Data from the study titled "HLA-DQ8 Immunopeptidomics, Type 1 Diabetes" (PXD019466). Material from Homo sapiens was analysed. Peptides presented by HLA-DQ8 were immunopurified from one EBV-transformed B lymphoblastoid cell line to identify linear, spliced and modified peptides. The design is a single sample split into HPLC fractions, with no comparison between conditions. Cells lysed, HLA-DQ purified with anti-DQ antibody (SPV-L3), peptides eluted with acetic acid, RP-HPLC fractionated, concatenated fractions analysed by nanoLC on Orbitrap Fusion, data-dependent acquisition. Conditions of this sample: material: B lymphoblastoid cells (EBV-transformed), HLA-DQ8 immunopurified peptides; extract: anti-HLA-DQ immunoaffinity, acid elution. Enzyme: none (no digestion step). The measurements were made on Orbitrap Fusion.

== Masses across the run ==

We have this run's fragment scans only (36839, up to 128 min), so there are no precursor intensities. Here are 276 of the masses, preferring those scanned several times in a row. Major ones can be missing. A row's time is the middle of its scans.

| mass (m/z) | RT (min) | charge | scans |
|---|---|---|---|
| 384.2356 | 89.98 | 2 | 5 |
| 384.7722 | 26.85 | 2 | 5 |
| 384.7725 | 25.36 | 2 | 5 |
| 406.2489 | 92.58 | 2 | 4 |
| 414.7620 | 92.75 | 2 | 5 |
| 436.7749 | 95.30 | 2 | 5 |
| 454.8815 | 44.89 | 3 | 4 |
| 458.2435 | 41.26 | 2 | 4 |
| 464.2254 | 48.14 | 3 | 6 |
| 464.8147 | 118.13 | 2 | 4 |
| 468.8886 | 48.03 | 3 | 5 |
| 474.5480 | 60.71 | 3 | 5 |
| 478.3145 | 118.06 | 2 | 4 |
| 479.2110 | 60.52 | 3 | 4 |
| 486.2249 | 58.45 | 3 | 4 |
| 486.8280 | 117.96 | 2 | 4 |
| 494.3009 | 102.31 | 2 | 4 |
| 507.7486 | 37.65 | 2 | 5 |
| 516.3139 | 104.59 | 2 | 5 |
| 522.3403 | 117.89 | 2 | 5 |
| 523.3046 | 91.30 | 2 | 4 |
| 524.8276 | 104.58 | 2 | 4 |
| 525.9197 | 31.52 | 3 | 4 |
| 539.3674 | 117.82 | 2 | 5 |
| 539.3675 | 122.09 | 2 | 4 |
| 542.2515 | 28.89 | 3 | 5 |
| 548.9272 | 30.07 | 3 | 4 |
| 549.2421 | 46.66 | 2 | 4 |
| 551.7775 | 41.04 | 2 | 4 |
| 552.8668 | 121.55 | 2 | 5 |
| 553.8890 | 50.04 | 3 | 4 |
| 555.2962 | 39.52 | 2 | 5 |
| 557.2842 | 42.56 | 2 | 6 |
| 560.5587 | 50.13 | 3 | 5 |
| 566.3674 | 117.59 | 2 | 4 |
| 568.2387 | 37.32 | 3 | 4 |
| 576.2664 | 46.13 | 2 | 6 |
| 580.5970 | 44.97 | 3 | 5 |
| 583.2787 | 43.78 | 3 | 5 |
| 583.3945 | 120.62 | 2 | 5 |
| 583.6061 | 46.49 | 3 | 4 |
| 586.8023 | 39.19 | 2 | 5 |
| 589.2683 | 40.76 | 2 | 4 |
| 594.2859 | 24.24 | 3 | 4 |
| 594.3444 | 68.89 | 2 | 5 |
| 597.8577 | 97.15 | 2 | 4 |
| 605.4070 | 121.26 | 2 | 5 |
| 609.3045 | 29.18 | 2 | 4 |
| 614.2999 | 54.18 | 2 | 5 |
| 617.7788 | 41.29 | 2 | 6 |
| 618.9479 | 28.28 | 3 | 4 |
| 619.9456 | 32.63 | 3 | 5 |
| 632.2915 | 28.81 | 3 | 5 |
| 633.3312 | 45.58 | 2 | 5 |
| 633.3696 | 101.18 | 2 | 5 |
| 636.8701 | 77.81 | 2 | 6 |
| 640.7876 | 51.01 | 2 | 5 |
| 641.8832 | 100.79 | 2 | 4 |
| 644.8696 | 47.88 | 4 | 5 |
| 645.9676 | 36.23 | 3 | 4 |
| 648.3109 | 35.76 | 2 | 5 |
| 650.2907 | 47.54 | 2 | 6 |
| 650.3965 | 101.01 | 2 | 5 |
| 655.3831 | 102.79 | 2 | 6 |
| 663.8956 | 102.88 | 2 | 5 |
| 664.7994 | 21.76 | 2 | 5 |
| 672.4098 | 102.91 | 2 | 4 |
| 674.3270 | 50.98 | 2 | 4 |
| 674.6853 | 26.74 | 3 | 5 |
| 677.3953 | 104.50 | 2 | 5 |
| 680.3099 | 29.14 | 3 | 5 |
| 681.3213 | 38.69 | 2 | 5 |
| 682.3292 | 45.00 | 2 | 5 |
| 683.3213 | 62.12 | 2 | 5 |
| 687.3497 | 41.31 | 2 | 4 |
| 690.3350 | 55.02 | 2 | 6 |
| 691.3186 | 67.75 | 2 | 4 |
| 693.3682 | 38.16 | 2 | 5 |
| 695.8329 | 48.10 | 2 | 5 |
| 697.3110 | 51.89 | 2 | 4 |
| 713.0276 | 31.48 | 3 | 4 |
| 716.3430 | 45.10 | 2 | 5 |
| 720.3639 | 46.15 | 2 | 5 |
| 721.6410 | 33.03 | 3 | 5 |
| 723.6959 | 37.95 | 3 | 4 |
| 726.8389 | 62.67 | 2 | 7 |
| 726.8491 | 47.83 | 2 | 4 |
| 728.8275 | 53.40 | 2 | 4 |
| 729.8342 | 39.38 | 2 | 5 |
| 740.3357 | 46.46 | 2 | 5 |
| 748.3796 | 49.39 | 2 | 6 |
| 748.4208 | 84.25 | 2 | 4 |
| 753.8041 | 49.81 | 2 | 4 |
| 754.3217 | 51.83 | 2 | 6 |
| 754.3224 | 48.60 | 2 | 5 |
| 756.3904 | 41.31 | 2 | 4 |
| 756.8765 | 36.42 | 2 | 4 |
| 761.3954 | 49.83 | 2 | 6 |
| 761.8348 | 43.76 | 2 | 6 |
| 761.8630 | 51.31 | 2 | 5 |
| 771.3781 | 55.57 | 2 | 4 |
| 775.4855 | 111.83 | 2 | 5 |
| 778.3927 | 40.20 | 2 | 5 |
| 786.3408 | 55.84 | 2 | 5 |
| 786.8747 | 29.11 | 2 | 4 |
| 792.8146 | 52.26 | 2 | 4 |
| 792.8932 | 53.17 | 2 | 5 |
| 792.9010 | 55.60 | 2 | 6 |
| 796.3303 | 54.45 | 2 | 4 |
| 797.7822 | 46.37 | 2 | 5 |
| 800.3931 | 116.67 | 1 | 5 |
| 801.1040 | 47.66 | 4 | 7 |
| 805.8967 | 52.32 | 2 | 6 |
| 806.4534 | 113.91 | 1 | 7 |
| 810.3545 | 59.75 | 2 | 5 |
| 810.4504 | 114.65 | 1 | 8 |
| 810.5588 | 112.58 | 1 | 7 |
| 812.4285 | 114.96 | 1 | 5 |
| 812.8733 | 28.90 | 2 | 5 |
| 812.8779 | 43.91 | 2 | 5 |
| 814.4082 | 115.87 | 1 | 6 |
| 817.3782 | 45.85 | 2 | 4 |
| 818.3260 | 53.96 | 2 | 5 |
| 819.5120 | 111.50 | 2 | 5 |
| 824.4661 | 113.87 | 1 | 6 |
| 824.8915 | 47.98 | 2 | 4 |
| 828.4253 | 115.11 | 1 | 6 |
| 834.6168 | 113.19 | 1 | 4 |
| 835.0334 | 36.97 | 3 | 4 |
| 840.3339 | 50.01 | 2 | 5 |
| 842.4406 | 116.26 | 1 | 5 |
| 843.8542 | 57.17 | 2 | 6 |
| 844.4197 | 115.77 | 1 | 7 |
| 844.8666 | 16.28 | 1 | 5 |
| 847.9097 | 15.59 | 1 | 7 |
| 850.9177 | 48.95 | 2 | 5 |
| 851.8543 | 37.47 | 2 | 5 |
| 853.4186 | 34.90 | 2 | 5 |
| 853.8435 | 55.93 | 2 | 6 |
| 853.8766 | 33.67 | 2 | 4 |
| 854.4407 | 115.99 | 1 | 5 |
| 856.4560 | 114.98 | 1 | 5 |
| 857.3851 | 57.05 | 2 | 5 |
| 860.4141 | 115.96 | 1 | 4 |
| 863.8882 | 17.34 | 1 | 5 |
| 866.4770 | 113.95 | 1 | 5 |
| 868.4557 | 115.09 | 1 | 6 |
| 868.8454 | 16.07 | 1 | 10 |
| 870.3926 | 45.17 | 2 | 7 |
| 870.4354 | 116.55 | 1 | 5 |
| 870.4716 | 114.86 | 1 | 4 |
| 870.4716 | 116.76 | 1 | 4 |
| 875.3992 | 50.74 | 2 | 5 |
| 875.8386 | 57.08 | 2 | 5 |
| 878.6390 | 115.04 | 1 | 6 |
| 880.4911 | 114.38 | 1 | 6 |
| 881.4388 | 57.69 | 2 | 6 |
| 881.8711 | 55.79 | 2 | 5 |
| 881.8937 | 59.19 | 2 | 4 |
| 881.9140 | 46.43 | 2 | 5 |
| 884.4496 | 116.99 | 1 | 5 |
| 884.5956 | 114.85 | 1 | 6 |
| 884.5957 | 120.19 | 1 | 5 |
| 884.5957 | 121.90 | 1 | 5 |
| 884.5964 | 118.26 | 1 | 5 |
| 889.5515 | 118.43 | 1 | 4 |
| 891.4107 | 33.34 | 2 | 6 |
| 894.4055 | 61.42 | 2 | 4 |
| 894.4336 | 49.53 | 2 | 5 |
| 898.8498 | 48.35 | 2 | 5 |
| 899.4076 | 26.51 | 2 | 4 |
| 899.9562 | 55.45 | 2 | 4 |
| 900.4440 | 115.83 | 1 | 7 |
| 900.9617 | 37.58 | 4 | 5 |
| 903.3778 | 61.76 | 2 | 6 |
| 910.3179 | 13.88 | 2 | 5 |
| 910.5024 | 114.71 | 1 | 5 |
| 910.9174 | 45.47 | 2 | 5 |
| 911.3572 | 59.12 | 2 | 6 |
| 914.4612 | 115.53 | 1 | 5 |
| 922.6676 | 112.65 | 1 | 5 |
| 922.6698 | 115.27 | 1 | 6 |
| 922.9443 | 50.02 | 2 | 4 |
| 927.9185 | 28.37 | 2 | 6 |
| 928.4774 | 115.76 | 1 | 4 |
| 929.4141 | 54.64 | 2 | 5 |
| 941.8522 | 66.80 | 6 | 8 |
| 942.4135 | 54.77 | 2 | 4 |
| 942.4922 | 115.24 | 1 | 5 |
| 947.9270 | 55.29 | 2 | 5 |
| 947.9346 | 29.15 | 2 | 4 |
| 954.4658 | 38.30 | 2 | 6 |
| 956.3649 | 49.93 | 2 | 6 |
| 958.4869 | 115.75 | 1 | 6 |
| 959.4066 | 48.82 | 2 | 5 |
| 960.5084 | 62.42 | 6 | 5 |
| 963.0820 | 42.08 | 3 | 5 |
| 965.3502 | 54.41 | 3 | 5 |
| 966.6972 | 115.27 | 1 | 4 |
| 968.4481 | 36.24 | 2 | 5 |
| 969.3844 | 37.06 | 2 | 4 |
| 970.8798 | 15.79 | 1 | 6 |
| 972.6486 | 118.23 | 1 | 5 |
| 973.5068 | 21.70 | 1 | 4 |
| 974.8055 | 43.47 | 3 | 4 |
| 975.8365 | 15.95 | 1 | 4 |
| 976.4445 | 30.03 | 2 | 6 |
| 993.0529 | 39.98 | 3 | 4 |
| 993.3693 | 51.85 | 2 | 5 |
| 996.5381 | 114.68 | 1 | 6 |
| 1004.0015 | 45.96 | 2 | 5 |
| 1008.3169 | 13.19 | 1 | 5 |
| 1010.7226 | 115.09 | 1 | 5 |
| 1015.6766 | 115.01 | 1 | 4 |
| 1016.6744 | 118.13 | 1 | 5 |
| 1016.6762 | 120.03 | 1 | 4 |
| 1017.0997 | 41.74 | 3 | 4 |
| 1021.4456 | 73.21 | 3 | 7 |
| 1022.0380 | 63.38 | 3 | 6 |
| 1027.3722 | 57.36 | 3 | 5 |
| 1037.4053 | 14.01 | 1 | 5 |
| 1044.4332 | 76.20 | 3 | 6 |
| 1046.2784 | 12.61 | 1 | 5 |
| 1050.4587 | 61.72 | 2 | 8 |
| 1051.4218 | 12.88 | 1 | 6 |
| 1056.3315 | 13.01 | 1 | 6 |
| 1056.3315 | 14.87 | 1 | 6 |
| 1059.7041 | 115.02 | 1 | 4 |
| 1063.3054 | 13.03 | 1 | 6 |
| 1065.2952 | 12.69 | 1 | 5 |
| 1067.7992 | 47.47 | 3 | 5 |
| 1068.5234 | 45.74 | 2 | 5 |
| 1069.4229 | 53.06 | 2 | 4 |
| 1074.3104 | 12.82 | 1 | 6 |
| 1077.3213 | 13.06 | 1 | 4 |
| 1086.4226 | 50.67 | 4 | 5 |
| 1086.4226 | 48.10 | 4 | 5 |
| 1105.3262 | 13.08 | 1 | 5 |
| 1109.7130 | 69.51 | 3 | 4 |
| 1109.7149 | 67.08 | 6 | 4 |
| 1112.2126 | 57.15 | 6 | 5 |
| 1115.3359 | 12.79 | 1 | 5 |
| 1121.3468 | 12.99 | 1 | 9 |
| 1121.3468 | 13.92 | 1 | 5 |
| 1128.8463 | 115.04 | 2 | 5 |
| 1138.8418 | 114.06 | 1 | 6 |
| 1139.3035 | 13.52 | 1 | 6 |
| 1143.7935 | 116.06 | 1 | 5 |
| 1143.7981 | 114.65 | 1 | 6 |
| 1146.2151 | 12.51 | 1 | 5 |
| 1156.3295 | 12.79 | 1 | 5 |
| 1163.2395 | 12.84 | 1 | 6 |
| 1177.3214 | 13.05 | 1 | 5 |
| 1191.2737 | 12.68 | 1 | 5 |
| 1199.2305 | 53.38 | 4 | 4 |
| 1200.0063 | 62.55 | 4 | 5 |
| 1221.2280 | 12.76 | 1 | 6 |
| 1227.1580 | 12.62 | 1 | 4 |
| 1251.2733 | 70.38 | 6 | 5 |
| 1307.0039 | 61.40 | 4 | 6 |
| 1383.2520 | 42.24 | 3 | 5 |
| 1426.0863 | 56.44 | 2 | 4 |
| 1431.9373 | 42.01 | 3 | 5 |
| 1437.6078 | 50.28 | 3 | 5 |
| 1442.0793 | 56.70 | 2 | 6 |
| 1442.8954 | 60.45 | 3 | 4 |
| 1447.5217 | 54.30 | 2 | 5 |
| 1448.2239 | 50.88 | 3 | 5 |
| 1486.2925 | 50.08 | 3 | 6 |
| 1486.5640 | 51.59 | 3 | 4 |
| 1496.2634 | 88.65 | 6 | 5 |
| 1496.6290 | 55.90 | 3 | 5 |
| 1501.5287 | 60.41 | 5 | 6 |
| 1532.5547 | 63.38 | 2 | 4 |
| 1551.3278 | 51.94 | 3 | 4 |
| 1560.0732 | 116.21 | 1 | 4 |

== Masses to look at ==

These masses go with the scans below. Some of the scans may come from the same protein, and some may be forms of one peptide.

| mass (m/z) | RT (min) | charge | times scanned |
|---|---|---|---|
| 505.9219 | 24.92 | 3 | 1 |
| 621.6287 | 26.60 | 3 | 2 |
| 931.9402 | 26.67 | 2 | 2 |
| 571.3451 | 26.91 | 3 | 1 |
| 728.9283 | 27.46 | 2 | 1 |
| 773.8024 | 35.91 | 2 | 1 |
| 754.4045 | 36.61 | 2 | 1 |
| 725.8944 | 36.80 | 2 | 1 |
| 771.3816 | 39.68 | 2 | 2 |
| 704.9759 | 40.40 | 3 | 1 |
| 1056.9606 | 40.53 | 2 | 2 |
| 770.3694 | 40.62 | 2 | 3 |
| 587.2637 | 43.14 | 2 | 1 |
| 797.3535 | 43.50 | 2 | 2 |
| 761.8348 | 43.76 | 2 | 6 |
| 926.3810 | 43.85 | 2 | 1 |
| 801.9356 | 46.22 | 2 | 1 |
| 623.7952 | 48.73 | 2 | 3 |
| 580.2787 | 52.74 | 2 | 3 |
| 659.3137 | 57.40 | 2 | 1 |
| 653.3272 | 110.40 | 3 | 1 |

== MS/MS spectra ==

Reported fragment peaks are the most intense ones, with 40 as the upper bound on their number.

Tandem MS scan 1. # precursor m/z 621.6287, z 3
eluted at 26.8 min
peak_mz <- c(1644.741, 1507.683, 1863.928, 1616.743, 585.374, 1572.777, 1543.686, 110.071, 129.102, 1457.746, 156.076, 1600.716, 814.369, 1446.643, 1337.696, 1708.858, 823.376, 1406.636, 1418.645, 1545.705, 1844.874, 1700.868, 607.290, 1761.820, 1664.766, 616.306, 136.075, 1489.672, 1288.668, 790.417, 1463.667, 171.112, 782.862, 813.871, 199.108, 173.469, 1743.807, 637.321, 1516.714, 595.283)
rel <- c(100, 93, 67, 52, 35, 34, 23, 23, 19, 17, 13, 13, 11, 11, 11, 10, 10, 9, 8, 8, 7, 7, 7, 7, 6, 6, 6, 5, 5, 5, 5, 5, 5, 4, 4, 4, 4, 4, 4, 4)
Fragment matches: b14 1644.74, b13 1507.68, a14 1616.74, immonium H 110.07, y13-H2O 1545.71, y15 1761.82, y14 1664.77, immonium Y 136.08, b13-H2O 1489.67, a2 171.11, b14-H2O²⁺ 813.87, b2 199.11, b15 1743.81
Candidate sequences:
#1 TPTEKDEYACRVNHVT - 0.90

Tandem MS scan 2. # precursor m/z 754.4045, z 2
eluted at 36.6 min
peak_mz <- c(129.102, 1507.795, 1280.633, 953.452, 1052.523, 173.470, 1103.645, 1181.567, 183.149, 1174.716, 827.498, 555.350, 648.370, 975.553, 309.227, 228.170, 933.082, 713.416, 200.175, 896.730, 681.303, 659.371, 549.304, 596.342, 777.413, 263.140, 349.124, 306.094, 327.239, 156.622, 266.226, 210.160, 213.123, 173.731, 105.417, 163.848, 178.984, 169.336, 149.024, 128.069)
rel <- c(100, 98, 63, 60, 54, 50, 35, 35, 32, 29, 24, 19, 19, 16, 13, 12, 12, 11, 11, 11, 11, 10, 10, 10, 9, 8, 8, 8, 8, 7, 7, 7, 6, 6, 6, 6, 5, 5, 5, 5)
Fragment matches: precursor 1507.80, y12 1280.63, y9 953.45, y10 1052.52, b10 1103.65, y11 1181.57, b8 827.50, b5 555.35, b3-H2O 309.23, b2 228.17, a2 200.18, y6 681.30, b12²⁺ 659.37, int(YV) 263.14, y3 306.09, b3 327.24, b2-H2O 210.16
Candidate sequences:
#1 KVVEVGSKIYVDDG - 0.99

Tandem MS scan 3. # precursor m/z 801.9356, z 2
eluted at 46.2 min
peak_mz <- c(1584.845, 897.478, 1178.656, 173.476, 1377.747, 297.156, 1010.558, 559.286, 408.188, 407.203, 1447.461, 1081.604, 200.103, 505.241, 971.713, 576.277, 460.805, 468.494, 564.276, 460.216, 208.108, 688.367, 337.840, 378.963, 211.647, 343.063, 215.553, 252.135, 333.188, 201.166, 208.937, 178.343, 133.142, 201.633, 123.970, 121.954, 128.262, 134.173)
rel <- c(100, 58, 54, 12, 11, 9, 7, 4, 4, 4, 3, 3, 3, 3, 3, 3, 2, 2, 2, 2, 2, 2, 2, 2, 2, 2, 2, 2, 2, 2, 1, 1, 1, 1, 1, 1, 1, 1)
Fragment matches: y8 897.48, y11 1178.66, y13 1377.75, b3 297.16, y9 1010.56, y5 559.29, b4-NH3 408.19, b4-H2O 407.20, y10 1081.60, int(AQ) 200.10, b5-NH3 505.24, b6-NH3 576.28, b2-H2O 208.11, y3 333.19
Candidate sequences:
#1 QPAQPALPIQPEGTR - 0.99

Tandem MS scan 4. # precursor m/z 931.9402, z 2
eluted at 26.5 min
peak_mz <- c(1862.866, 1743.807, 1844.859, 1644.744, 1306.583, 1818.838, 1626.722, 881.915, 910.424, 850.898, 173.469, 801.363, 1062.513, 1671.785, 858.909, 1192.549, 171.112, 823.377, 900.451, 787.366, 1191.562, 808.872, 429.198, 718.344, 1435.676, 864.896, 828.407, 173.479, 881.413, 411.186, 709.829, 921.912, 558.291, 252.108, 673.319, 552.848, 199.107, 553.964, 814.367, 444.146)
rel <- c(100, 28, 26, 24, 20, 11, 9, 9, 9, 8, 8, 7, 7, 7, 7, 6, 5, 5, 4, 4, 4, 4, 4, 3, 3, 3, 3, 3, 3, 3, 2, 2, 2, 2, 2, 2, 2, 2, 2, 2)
Same neutral mass as scan 1, in a different charge state and at about the same time. Shared peaks include scan 1's b2, b14 and b15.
Fragment matches: precursor 1862.87, b15 1743.81, b14 1644.74, y11 1306.58, b14-H2O 1626.72, b7 801.36, y9 1062.51, a2 171.11, y10 1191.56, b4 429.20, y7 828.41, y15²⁺ 881.41, b4-H2O 411.19, b2 199.11, b14-NH3²⁺ 814.37
Candidate sequences:
#1 TPTEKDEYACRVNHVT - 0.99

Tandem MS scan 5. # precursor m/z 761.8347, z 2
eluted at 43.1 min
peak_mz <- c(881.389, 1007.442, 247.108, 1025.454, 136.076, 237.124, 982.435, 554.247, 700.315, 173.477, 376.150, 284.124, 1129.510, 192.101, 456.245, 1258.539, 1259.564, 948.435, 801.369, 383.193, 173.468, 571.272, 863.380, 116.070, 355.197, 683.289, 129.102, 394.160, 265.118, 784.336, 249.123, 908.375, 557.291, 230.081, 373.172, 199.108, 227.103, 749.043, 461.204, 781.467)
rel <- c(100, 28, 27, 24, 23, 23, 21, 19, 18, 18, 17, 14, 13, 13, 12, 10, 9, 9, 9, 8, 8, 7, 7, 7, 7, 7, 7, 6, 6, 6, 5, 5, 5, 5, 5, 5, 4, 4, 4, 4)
Fragment matches: y7 881.39, b2-H2O 247.11, immonium Y 136.08, a2 237.12, y8 982.44, y4 554.25, int(PTEKDE) 700.32, b3-H2O 376.15, y9 1129.51, int(PTEK) 456.25, y10 1258.54, int(PTEKD) 571.27, y7-H2O 863.38, y5 683.29, b3 394.16, b2 265.12, y6 784.34, int(FT) 249.12, int(EKD) 373.17, int(TP) 199.11
Candidate sequences:
#1 YTEFTPTEKDEY - 0.99

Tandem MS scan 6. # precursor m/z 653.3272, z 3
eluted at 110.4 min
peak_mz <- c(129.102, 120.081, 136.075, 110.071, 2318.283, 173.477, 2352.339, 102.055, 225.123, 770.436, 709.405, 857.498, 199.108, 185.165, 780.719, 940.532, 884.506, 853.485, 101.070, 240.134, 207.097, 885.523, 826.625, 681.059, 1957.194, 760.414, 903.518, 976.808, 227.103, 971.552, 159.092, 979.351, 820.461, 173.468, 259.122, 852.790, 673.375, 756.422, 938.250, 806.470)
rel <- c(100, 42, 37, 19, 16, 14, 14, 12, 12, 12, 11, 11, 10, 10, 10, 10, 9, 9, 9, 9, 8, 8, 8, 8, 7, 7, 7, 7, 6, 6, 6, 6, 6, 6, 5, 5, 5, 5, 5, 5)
Fragment matches: no ion series assigned
Candidate sequences: unassigned

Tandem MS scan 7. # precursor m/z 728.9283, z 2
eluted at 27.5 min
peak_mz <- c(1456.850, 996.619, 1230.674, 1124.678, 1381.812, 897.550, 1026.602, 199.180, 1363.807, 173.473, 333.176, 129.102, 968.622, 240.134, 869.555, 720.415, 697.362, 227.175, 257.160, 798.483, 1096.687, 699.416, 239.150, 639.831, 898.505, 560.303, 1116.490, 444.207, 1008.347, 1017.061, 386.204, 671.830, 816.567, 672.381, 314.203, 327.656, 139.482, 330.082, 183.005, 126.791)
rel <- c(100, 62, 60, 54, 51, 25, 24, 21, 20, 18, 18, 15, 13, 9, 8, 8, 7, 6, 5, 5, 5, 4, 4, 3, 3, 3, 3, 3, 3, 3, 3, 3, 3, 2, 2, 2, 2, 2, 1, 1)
Fragment matches: precursor 1456.85, b9 996.62, y11 1230.67, b10 1124.68, b12 1381.81, b8 897.55, a2 199.18, b12-H2O 1363.81, y3 333.18, a9 968.62, a8 869.56, precursor-NH3²⁺ 720.42, b2 227.18, int(QK) 257.16, b7 798.48, a10 1096.69, b6 699.42, y5 560.30, y4-NH3 444.21, int(QKE) 386.20, y12²⁺ 672.38, b3 314.20
Candidate sequences:
#1 IISTQRVVVQKEG - 0.99

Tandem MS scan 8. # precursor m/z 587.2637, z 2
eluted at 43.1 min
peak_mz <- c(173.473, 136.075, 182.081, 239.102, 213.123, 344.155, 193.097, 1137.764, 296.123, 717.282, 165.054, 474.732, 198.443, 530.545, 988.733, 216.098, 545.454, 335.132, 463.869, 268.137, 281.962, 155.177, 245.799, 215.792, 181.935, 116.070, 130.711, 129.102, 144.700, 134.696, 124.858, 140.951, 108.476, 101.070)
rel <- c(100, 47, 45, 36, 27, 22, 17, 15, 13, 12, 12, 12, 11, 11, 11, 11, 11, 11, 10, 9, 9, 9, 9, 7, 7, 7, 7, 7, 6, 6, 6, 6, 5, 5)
Fragment matches: immonium Y 136.08, y1 182.08, y2 239.10, b3 344.16, y3 296.12, y8 717.28, b2 216.10, y4-H2O 335.13, immonium Q 101.07
Candidate sequences:
#1 SQQLSGGYGGGY - 0.99

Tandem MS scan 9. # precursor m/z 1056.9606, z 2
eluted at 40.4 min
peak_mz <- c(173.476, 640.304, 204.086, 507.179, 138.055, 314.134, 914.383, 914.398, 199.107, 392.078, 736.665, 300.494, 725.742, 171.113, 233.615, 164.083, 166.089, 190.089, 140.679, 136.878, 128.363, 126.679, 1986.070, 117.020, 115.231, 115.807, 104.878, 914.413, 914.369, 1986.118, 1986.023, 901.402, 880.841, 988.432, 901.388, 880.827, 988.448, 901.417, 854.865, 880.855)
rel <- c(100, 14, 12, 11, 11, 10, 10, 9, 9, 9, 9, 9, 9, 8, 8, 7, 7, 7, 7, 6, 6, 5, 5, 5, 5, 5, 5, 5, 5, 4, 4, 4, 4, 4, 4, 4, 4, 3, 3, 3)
Fragment matches: y6 640.30, y17²⁺ 914.40, b2 199.11, a2 171.11, y9 901.40, y10 988.43
Candidate sequences:
#1 TPSPESPDQWSSSSPHSNVS - 0.90

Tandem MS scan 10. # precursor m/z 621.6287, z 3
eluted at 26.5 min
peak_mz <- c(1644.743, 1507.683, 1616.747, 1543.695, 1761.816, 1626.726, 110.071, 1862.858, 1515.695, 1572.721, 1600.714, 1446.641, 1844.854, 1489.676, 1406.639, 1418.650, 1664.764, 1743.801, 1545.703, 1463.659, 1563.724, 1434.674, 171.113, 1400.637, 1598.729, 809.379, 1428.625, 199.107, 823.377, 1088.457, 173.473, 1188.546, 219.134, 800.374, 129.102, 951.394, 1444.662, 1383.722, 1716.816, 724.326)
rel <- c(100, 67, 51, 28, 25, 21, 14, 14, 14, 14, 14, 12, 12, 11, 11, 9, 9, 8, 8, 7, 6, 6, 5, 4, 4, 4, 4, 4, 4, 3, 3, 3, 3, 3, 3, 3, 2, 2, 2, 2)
The same precursor as scan 1 and at about the same time. Shared peaks include that scan's b2, b13, b14, b15, y14 and y15.
Fragment matches: b14 1644.74, b13 1507.68, a14 1616.75, y15 1761.82, b14-H2O 1626.73, immonium H 110.07, precursor 1862.86, b13-H2O 1489.68, y14 1664.76, b15 1743.80, y13-H2O 1545.70, y13 1563.72, y12 1434.67, a2 171.11, b2 199.11, y2 219.13
Candidate sequences:
#1 TPTEKDEYACRVNHVT - 0.90

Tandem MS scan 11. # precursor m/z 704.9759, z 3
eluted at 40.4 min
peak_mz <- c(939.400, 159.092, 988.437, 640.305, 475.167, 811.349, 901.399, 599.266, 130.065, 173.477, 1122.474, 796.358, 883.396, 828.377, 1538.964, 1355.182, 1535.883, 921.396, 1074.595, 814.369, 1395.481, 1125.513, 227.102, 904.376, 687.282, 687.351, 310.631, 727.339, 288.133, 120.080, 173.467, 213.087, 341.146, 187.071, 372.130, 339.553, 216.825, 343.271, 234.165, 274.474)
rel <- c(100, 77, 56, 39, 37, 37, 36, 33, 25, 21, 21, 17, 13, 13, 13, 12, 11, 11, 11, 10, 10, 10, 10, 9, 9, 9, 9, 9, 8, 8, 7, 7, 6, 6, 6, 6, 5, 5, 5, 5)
Same neutral mass as scan 9, at another charge and at about the same time. The peaks in common include scan 9's y6, y9 and y10.
Fragment matches: b9 939.40, immonium W 159.09, y10 988.44, y6 640.31, b8 811.35, y9 901.40, b6 599.27, y8-H2O 796.36, y9-H2O 883.40, b9-H2O 921.40, y8 814.37, int(PE) 227.10, y7 727.34, int(PD) 213.09, int(PDQ) 341.15
Candidate sequences:
#1 TPSPESPDQWSSSSPHSNVS - 0.90

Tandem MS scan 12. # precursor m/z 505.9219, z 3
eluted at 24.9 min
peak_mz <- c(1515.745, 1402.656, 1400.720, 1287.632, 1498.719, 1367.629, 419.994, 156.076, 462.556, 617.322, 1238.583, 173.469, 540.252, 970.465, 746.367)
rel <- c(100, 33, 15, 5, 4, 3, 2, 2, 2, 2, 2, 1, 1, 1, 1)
Fragment matches: precursor 1515.75, y11 1400.72, b11-NH3 1367.63, y5 617.32, b10-NH3 1238.58, b4-NH3 540.25, b8 970.47, y6 746.37
Candidate sequences:
#1 DRERVNEAREEL - 0.90

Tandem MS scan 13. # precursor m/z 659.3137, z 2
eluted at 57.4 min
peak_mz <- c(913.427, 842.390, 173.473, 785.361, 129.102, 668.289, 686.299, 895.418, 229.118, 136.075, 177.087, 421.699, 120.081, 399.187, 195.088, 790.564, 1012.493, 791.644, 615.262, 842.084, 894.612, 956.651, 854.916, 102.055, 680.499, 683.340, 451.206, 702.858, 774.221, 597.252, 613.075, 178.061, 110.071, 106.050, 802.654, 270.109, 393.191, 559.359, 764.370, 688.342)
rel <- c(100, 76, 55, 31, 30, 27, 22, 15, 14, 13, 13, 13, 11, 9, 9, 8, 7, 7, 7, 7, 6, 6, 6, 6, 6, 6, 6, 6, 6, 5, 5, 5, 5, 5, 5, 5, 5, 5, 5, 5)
Fragment matches: b10 913.43, b9 842.39, b8 785.36, b7-H2O 668.29, b7 686.30, b10-H2O 895.42, int(VE) 229.12, y2 177.09, int(PTEA) 399.19, b11 1012.49, b6 615.26, immonium E 102.06, b6-H2O 597.25, y1 106.05
Candidate sequences:
#1 DPTEATAVGAVEAS - 0.99

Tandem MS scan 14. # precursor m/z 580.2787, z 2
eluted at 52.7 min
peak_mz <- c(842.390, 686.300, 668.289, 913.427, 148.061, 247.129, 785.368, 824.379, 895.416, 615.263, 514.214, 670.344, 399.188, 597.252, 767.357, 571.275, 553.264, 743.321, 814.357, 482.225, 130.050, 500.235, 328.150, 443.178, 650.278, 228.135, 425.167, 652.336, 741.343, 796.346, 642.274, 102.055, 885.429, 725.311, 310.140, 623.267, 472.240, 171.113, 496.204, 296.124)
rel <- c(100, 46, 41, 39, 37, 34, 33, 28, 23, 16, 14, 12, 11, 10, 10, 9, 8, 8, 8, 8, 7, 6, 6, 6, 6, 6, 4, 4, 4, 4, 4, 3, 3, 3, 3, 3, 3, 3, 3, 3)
Relative to scan 13, this peptide measures about 158.07 Da lighter. Recurring here: that scan's b6, b7, b8, b9 and b10.
Fragment matches: b9 842.39, b7 686.30, b7-H2O 668.29, b10 913.43, y1 148.06, y2 247.13, b8 785.37, b9-H2O 824.38, b10-H2O 895.42, b6 615.26, b5 514.21, int(PTEA) 399.19, b6-H2O 597.25, b8-H2O 767.36, precursor-H2O²⁺ 571.28, y1-H2O 130.05, int(PTEAT) 500.24, int(PTE) 328.15, b4 443.18, int(AVG) 228.14, b4-H2O 425.17, immonium E 102.06, a10 885.43, int(PTE-H2O) 310.14, int(AV) 171.11, b5-H2O 496.20, b3-H2O 296.12
Candidate sequences:
#1 DPTEATAVGAVE - 0.99

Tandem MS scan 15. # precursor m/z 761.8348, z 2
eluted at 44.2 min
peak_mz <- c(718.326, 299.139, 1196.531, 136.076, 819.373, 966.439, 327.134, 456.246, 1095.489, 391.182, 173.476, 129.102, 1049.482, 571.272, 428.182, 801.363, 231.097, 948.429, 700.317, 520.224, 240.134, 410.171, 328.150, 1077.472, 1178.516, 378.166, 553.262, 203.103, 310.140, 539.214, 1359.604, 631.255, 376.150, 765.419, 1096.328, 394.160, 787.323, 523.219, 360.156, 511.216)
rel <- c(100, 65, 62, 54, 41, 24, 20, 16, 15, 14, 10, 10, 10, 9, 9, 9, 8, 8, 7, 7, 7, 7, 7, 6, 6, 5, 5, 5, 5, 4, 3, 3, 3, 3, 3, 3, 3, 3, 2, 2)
Fragment matches: y6 718.33, a2 299.14, y10 1196.53, immonium Y 136.08, y7 819.37, y8 966.44, b2 327.13, int(PTEK) 456.25, y9 1095.49, y3 391.18, int(PTEKD) 571.27, b3 428.18, y7-H2O 801.36, int(TE) 231.10, y8-H2O 948.43, y6-H2O 700.32, y4 520.22, b3-H2O 410.17, int(PTE) 328.15, y9-H2O 1077.47, y10-H2O 1178.52, int(TEF) 378.17, int(TE-CO) 203.10, int(PTE-H2O) 310.14, b4-H2O 539.21, y11 1359.60, int(YTE-H2O) 376.15, int(YTE) 394.16, b6-H2O 787.32, int(TEF-H2O) 360.16
Candidate sequences:
#1 YYTEFTPTEKDE - 0.99

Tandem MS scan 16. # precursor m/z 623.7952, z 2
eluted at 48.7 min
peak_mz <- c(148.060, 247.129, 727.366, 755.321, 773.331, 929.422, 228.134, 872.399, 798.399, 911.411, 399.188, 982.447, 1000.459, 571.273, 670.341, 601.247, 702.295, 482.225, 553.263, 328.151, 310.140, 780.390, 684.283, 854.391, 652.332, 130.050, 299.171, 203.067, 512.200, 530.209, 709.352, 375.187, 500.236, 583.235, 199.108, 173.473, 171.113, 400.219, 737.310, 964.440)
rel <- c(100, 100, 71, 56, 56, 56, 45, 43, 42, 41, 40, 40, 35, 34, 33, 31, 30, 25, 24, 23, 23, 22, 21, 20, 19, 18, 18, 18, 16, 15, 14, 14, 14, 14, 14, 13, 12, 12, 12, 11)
Against scan 14, this peptide measures about 87.03 Da heavier. The peaks in common include scan 14's y1 and y2. Shifted by that mass: that scan's b4 to 530.21 (b5 here), b5 to 601.25 (b6 here), b6 to 702.30 (b7 here), b7 to 773.33 (b8 here), b8 to 872.40 (b9 here).
Fragment matches: y1 148.06, y2 247.13, b8-H2O 755.32, b8 773.33, b10 929.42, int(AVG) 228.13, b9 872.40, b10-H2O 911.41, int(PTEA) 399.19, b11-H2O 982.45, b11 1000.46, int(PTEATA) 571.27, b6 601.25, b7 702.30, int(PTE) 328.15, int(PTE-H2O) 310.14, b7-H2O 684.28, b9-H2O 854.39, y1-H2O 130.05, int(AVGA) 299.17, b2 203.07, b5-H2O 512.20, b5 530.21, y4 375.19, int(PTEAT) 500.24, b6-H2O 583.24, int(PT) 199.11, int(AV) 171.11
Candidate sequences:
#1 SDPTEATAVGAVE - 0.99

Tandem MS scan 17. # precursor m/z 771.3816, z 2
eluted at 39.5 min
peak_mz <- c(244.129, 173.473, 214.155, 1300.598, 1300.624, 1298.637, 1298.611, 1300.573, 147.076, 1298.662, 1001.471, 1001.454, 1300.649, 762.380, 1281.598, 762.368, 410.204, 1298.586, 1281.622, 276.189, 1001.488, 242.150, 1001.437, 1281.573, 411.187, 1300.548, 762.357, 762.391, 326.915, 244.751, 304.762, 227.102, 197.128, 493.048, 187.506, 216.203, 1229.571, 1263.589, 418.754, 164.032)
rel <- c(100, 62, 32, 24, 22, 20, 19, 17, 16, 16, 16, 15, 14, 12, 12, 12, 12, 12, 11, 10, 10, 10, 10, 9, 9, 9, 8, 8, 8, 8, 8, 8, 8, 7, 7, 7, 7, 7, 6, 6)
Fragment matches: y2 244.13, a2 214.16, y13 1300.62, b13 1298.64, y1 147.08, y10 1001.47, precursor-H2O²⁺ 762.38, b13-NH3 1281.60, b4-H2O 410.20, b2 242.15, b4-NH3 411.19, y2-NH3 227.10, y12 1229.57
Candidate sequences:
#1 QLADLAARGEGESPQ - 0.90

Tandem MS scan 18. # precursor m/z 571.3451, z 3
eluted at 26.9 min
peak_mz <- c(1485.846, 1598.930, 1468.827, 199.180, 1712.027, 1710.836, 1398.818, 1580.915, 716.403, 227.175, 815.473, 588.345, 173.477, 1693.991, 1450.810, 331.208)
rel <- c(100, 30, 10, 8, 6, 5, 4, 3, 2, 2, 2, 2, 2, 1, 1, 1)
Compared with scan 7, this peptide measures about 255.17 Da heavier. Recurring here: scan 7's b2. Shifted by that mass: that scan's y3 to 588.35 (y5 here), y5 to 815.47 (y7 here), y11 to 1485.85 (y13 here).
Fragment matches: y13 1485.85, y14 1598.93, y13-NH3 1468.83, a2 199.18, y12 1398.82, y14-H2O 1580.92, y6 716.40, b2 227.18, y7 815.47, y5 588.35, y3 331.21
Candidate sequences:
#1 IISTQRVVVQKEGVR - 0.99

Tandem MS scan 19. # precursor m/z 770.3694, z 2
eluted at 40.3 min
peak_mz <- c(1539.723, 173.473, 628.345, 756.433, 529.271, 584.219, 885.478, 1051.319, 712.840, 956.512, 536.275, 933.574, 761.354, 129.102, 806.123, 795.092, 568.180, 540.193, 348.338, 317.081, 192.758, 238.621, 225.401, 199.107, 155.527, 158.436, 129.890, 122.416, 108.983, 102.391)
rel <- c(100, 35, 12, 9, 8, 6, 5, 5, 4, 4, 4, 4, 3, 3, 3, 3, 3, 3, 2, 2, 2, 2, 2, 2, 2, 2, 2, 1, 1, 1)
Fragment matches: precursor 1539.72, y5 628.35, y6 756.43, y4 529.27, b5 584.22, y7 885.48, b12²⁺ 712.84, y8 956.51, y9²⁺ 536.28, precursor-H2O²⁺ 761.35
Candidate sequences:
#1 [-17.0265]-QELDDAEKVQREP - 0.99

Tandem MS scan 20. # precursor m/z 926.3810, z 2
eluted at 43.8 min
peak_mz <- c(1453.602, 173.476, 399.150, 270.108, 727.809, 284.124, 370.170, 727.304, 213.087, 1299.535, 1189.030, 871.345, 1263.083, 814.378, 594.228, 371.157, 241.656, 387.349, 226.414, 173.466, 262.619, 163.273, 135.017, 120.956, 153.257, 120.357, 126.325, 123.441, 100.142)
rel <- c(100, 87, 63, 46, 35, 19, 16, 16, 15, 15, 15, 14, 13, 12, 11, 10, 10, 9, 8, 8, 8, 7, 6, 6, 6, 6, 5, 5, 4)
Fragment matches: y13 1453.60, b4 399.15, b3 270.11, int(PGE) 284.12, y3 370.17, y13²⁺ 727.30, b2 213.09, y11 1299.54, y7 871.35, a4 371.16
Candidate sequences:
#1 DPGEPGEAEVQEEDHDV - 0.90

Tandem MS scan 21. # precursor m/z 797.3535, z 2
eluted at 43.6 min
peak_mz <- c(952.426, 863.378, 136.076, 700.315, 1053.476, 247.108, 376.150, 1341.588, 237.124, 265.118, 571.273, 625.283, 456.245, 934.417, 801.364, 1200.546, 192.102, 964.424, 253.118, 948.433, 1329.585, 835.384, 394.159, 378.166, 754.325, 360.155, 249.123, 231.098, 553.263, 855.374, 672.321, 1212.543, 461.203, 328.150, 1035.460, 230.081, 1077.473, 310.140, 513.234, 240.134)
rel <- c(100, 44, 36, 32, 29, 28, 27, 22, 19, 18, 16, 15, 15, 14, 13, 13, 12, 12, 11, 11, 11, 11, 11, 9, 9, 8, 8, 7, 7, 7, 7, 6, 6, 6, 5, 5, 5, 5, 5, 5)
Relative to scan 5, this peptide measures about 71.04 Da heavier. The peaks in common include that scan's b2 and b3. Shifted by that mass: that scan's y4 to 625.28 (y5 here), y5 to 754.33 (y6 here), y6 to 855.37 (y7 here), y7 to 952.43 (y8 here), y8 to 1053.48 (y9 here).
Fragment matches: y8 952.43, immonium Y 136.08, int(PTEKDE) 700.32, y9 1053.48, b2-H2O 247.11, b3-H2O 376.15, b11 1341.59, a2 237.12, b2 265.12, int(PTEKD) 571.27, y5 625.28, int(PTEK) 456.25, y8-H2O 934.42, y10 1200.55, y2 253.12, y11 1329.59, b3 394.16, int(TEF) 378.17, y6 754.33, int(TEF-H2O) 360.16, int(FT) 249.12, int(TE) 231.10, y7 855.37, b10 1212.54, int(PTE) 328.15, y9-H2O 1035.46, int(PTE-H2O) 310.14
Candidate sequences:
#1 YTEFTPTEKDEYA - 0.99

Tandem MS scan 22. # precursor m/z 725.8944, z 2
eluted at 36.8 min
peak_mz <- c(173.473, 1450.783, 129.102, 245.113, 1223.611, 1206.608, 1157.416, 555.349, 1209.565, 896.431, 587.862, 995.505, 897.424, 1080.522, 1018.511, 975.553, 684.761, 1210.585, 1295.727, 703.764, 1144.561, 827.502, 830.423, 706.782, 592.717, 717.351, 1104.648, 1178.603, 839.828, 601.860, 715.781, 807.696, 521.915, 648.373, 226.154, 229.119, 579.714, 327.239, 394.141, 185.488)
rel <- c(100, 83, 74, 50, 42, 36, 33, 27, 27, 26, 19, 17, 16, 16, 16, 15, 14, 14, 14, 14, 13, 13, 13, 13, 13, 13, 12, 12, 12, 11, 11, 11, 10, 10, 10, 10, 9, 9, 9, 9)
Against scan 2, the neutral mass is about 57.02 Da lighter. Shared peaks include that scan's b3, b5 and b8. Shifted by that mass: scan 2's y9 to 896.43 (y8 here), y10 to 995.51 (y9 here), y12 to 1223.61 (y11 here).
Fragment matches: precursor 1450.78, y11 1223.61, b5 555.35, y8 896.43, y9 995.51, b8 827.50, b11²⁺ 601.86, b3 327.24
Candidate sequences:
#1 KVVEVGSKIYVDD - 0.99

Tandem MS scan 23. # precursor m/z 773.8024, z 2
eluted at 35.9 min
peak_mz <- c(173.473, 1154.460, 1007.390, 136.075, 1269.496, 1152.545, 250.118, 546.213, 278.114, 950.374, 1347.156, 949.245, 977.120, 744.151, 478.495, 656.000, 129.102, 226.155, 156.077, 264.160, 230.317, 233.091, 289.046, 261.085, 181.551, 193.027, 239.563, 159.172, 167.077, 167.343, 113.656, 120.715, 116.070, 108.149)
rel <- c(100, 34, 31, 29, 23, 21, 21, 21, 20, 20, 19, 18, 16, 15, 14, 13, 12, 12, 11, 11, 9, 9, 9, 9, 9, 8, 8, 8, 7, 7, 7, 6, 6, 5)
Fragment matches: y11 1154.46, y10 1007.39, immonium Y 136.08, y12 1269.50, a2 250.12, y5 546.21, b2 278.11, y9 950.37, y1 156.08, b2-NH3 261.09
Candidate sequences:
#1 NYDFGSSTETSDSH - 0.90

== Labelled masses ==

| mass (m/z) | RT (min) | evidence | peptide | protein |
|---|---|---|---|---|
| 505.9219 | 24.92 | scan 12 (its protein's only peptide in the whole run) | DRERVNEAREEL | ARF1 (or a close relative) (rests on one peptide) |
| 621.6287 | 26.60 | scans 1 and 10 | TPTEKDEYACRVNHVT | B2M |
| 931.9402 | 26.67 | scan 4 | TPTEKDEYACRVNHVT | B2M |
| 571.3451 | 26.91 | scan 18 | IISTQRVVVQKEGVR | NCAM2 |
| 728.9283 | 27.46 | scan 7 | IISTQRVVVQKEG | NCAM2 |
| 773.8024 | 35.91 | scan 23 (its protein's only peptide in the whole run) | NYDFGSSTETSDSH | GPR15 (rests on one peptide) |
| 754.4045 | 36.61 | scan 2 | KVVEVGSKIYVDDG | PKM |
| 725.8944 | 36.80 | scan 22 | KVVEVGSKIYVDD | PKM |
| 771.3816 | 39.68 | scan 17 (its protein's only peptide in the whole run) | QLADLAARGEGESPQ | VCL (rests on one peptide) |
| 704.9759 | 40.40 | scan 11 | TPSPESPDQWSSSSPHSNVS | NOTCH1 |
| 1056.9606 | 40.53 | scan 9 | TPSPESPDQWSSSSPHSNVS | NOTCH1 |
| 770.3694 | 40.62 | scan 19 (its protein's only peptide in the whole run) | [-17.0265]-QELDDAEKVQREP | PSMD2 (rests on one peptide) |
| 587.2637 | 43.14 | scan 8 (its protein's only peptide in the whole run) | SQQLSGGYGGGY | HNRNPH1 (or a close relative) (rests on one peptide) |
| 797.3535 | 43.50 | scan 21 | YTEFTPTEKDEYA | B2M |
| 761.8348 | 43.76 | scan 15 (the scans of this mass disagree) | YYTEFTPTEKDE | B2M |
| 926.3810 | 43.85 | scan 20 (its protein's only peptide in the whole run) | DPGEPGEAEVQEEDHDV | HUWE1 (rests on one peptide) |
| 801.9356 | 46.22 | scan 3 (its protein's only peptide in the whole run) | QPAQPALPIQPEGTR | PIP4P2 (rests on one peptide) |
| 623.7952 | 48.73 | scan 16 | SDPTEATAVGAVE | PKM |
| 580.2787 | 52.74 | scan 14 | DPTEATAVGAVE | PKM |
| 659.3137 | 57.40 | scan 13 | DPTEATAVGAVEAS | PKM |
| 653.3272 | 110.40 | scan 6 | unlabelled | - |

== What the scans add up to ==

- Scans 1, 4, 5, 10, 15 and 21: 4 peptides of Beta-2-microglobulin (B2M, P61769). These scans cover residues 86-106 of its 119 residues.
- Scans 2, 13, 14, 16 and 22: 5 peptides of Pyruvate kinase PKM (PKM, P14618). These scans cover residues 166-179 and 406-420 of its 531 residues.
- Scans 7 and 18: 2 peptides of Neural cell adhesion molecule 2 (NCAM2, O15394). These scans cover residues 61-75 of its 837 residues.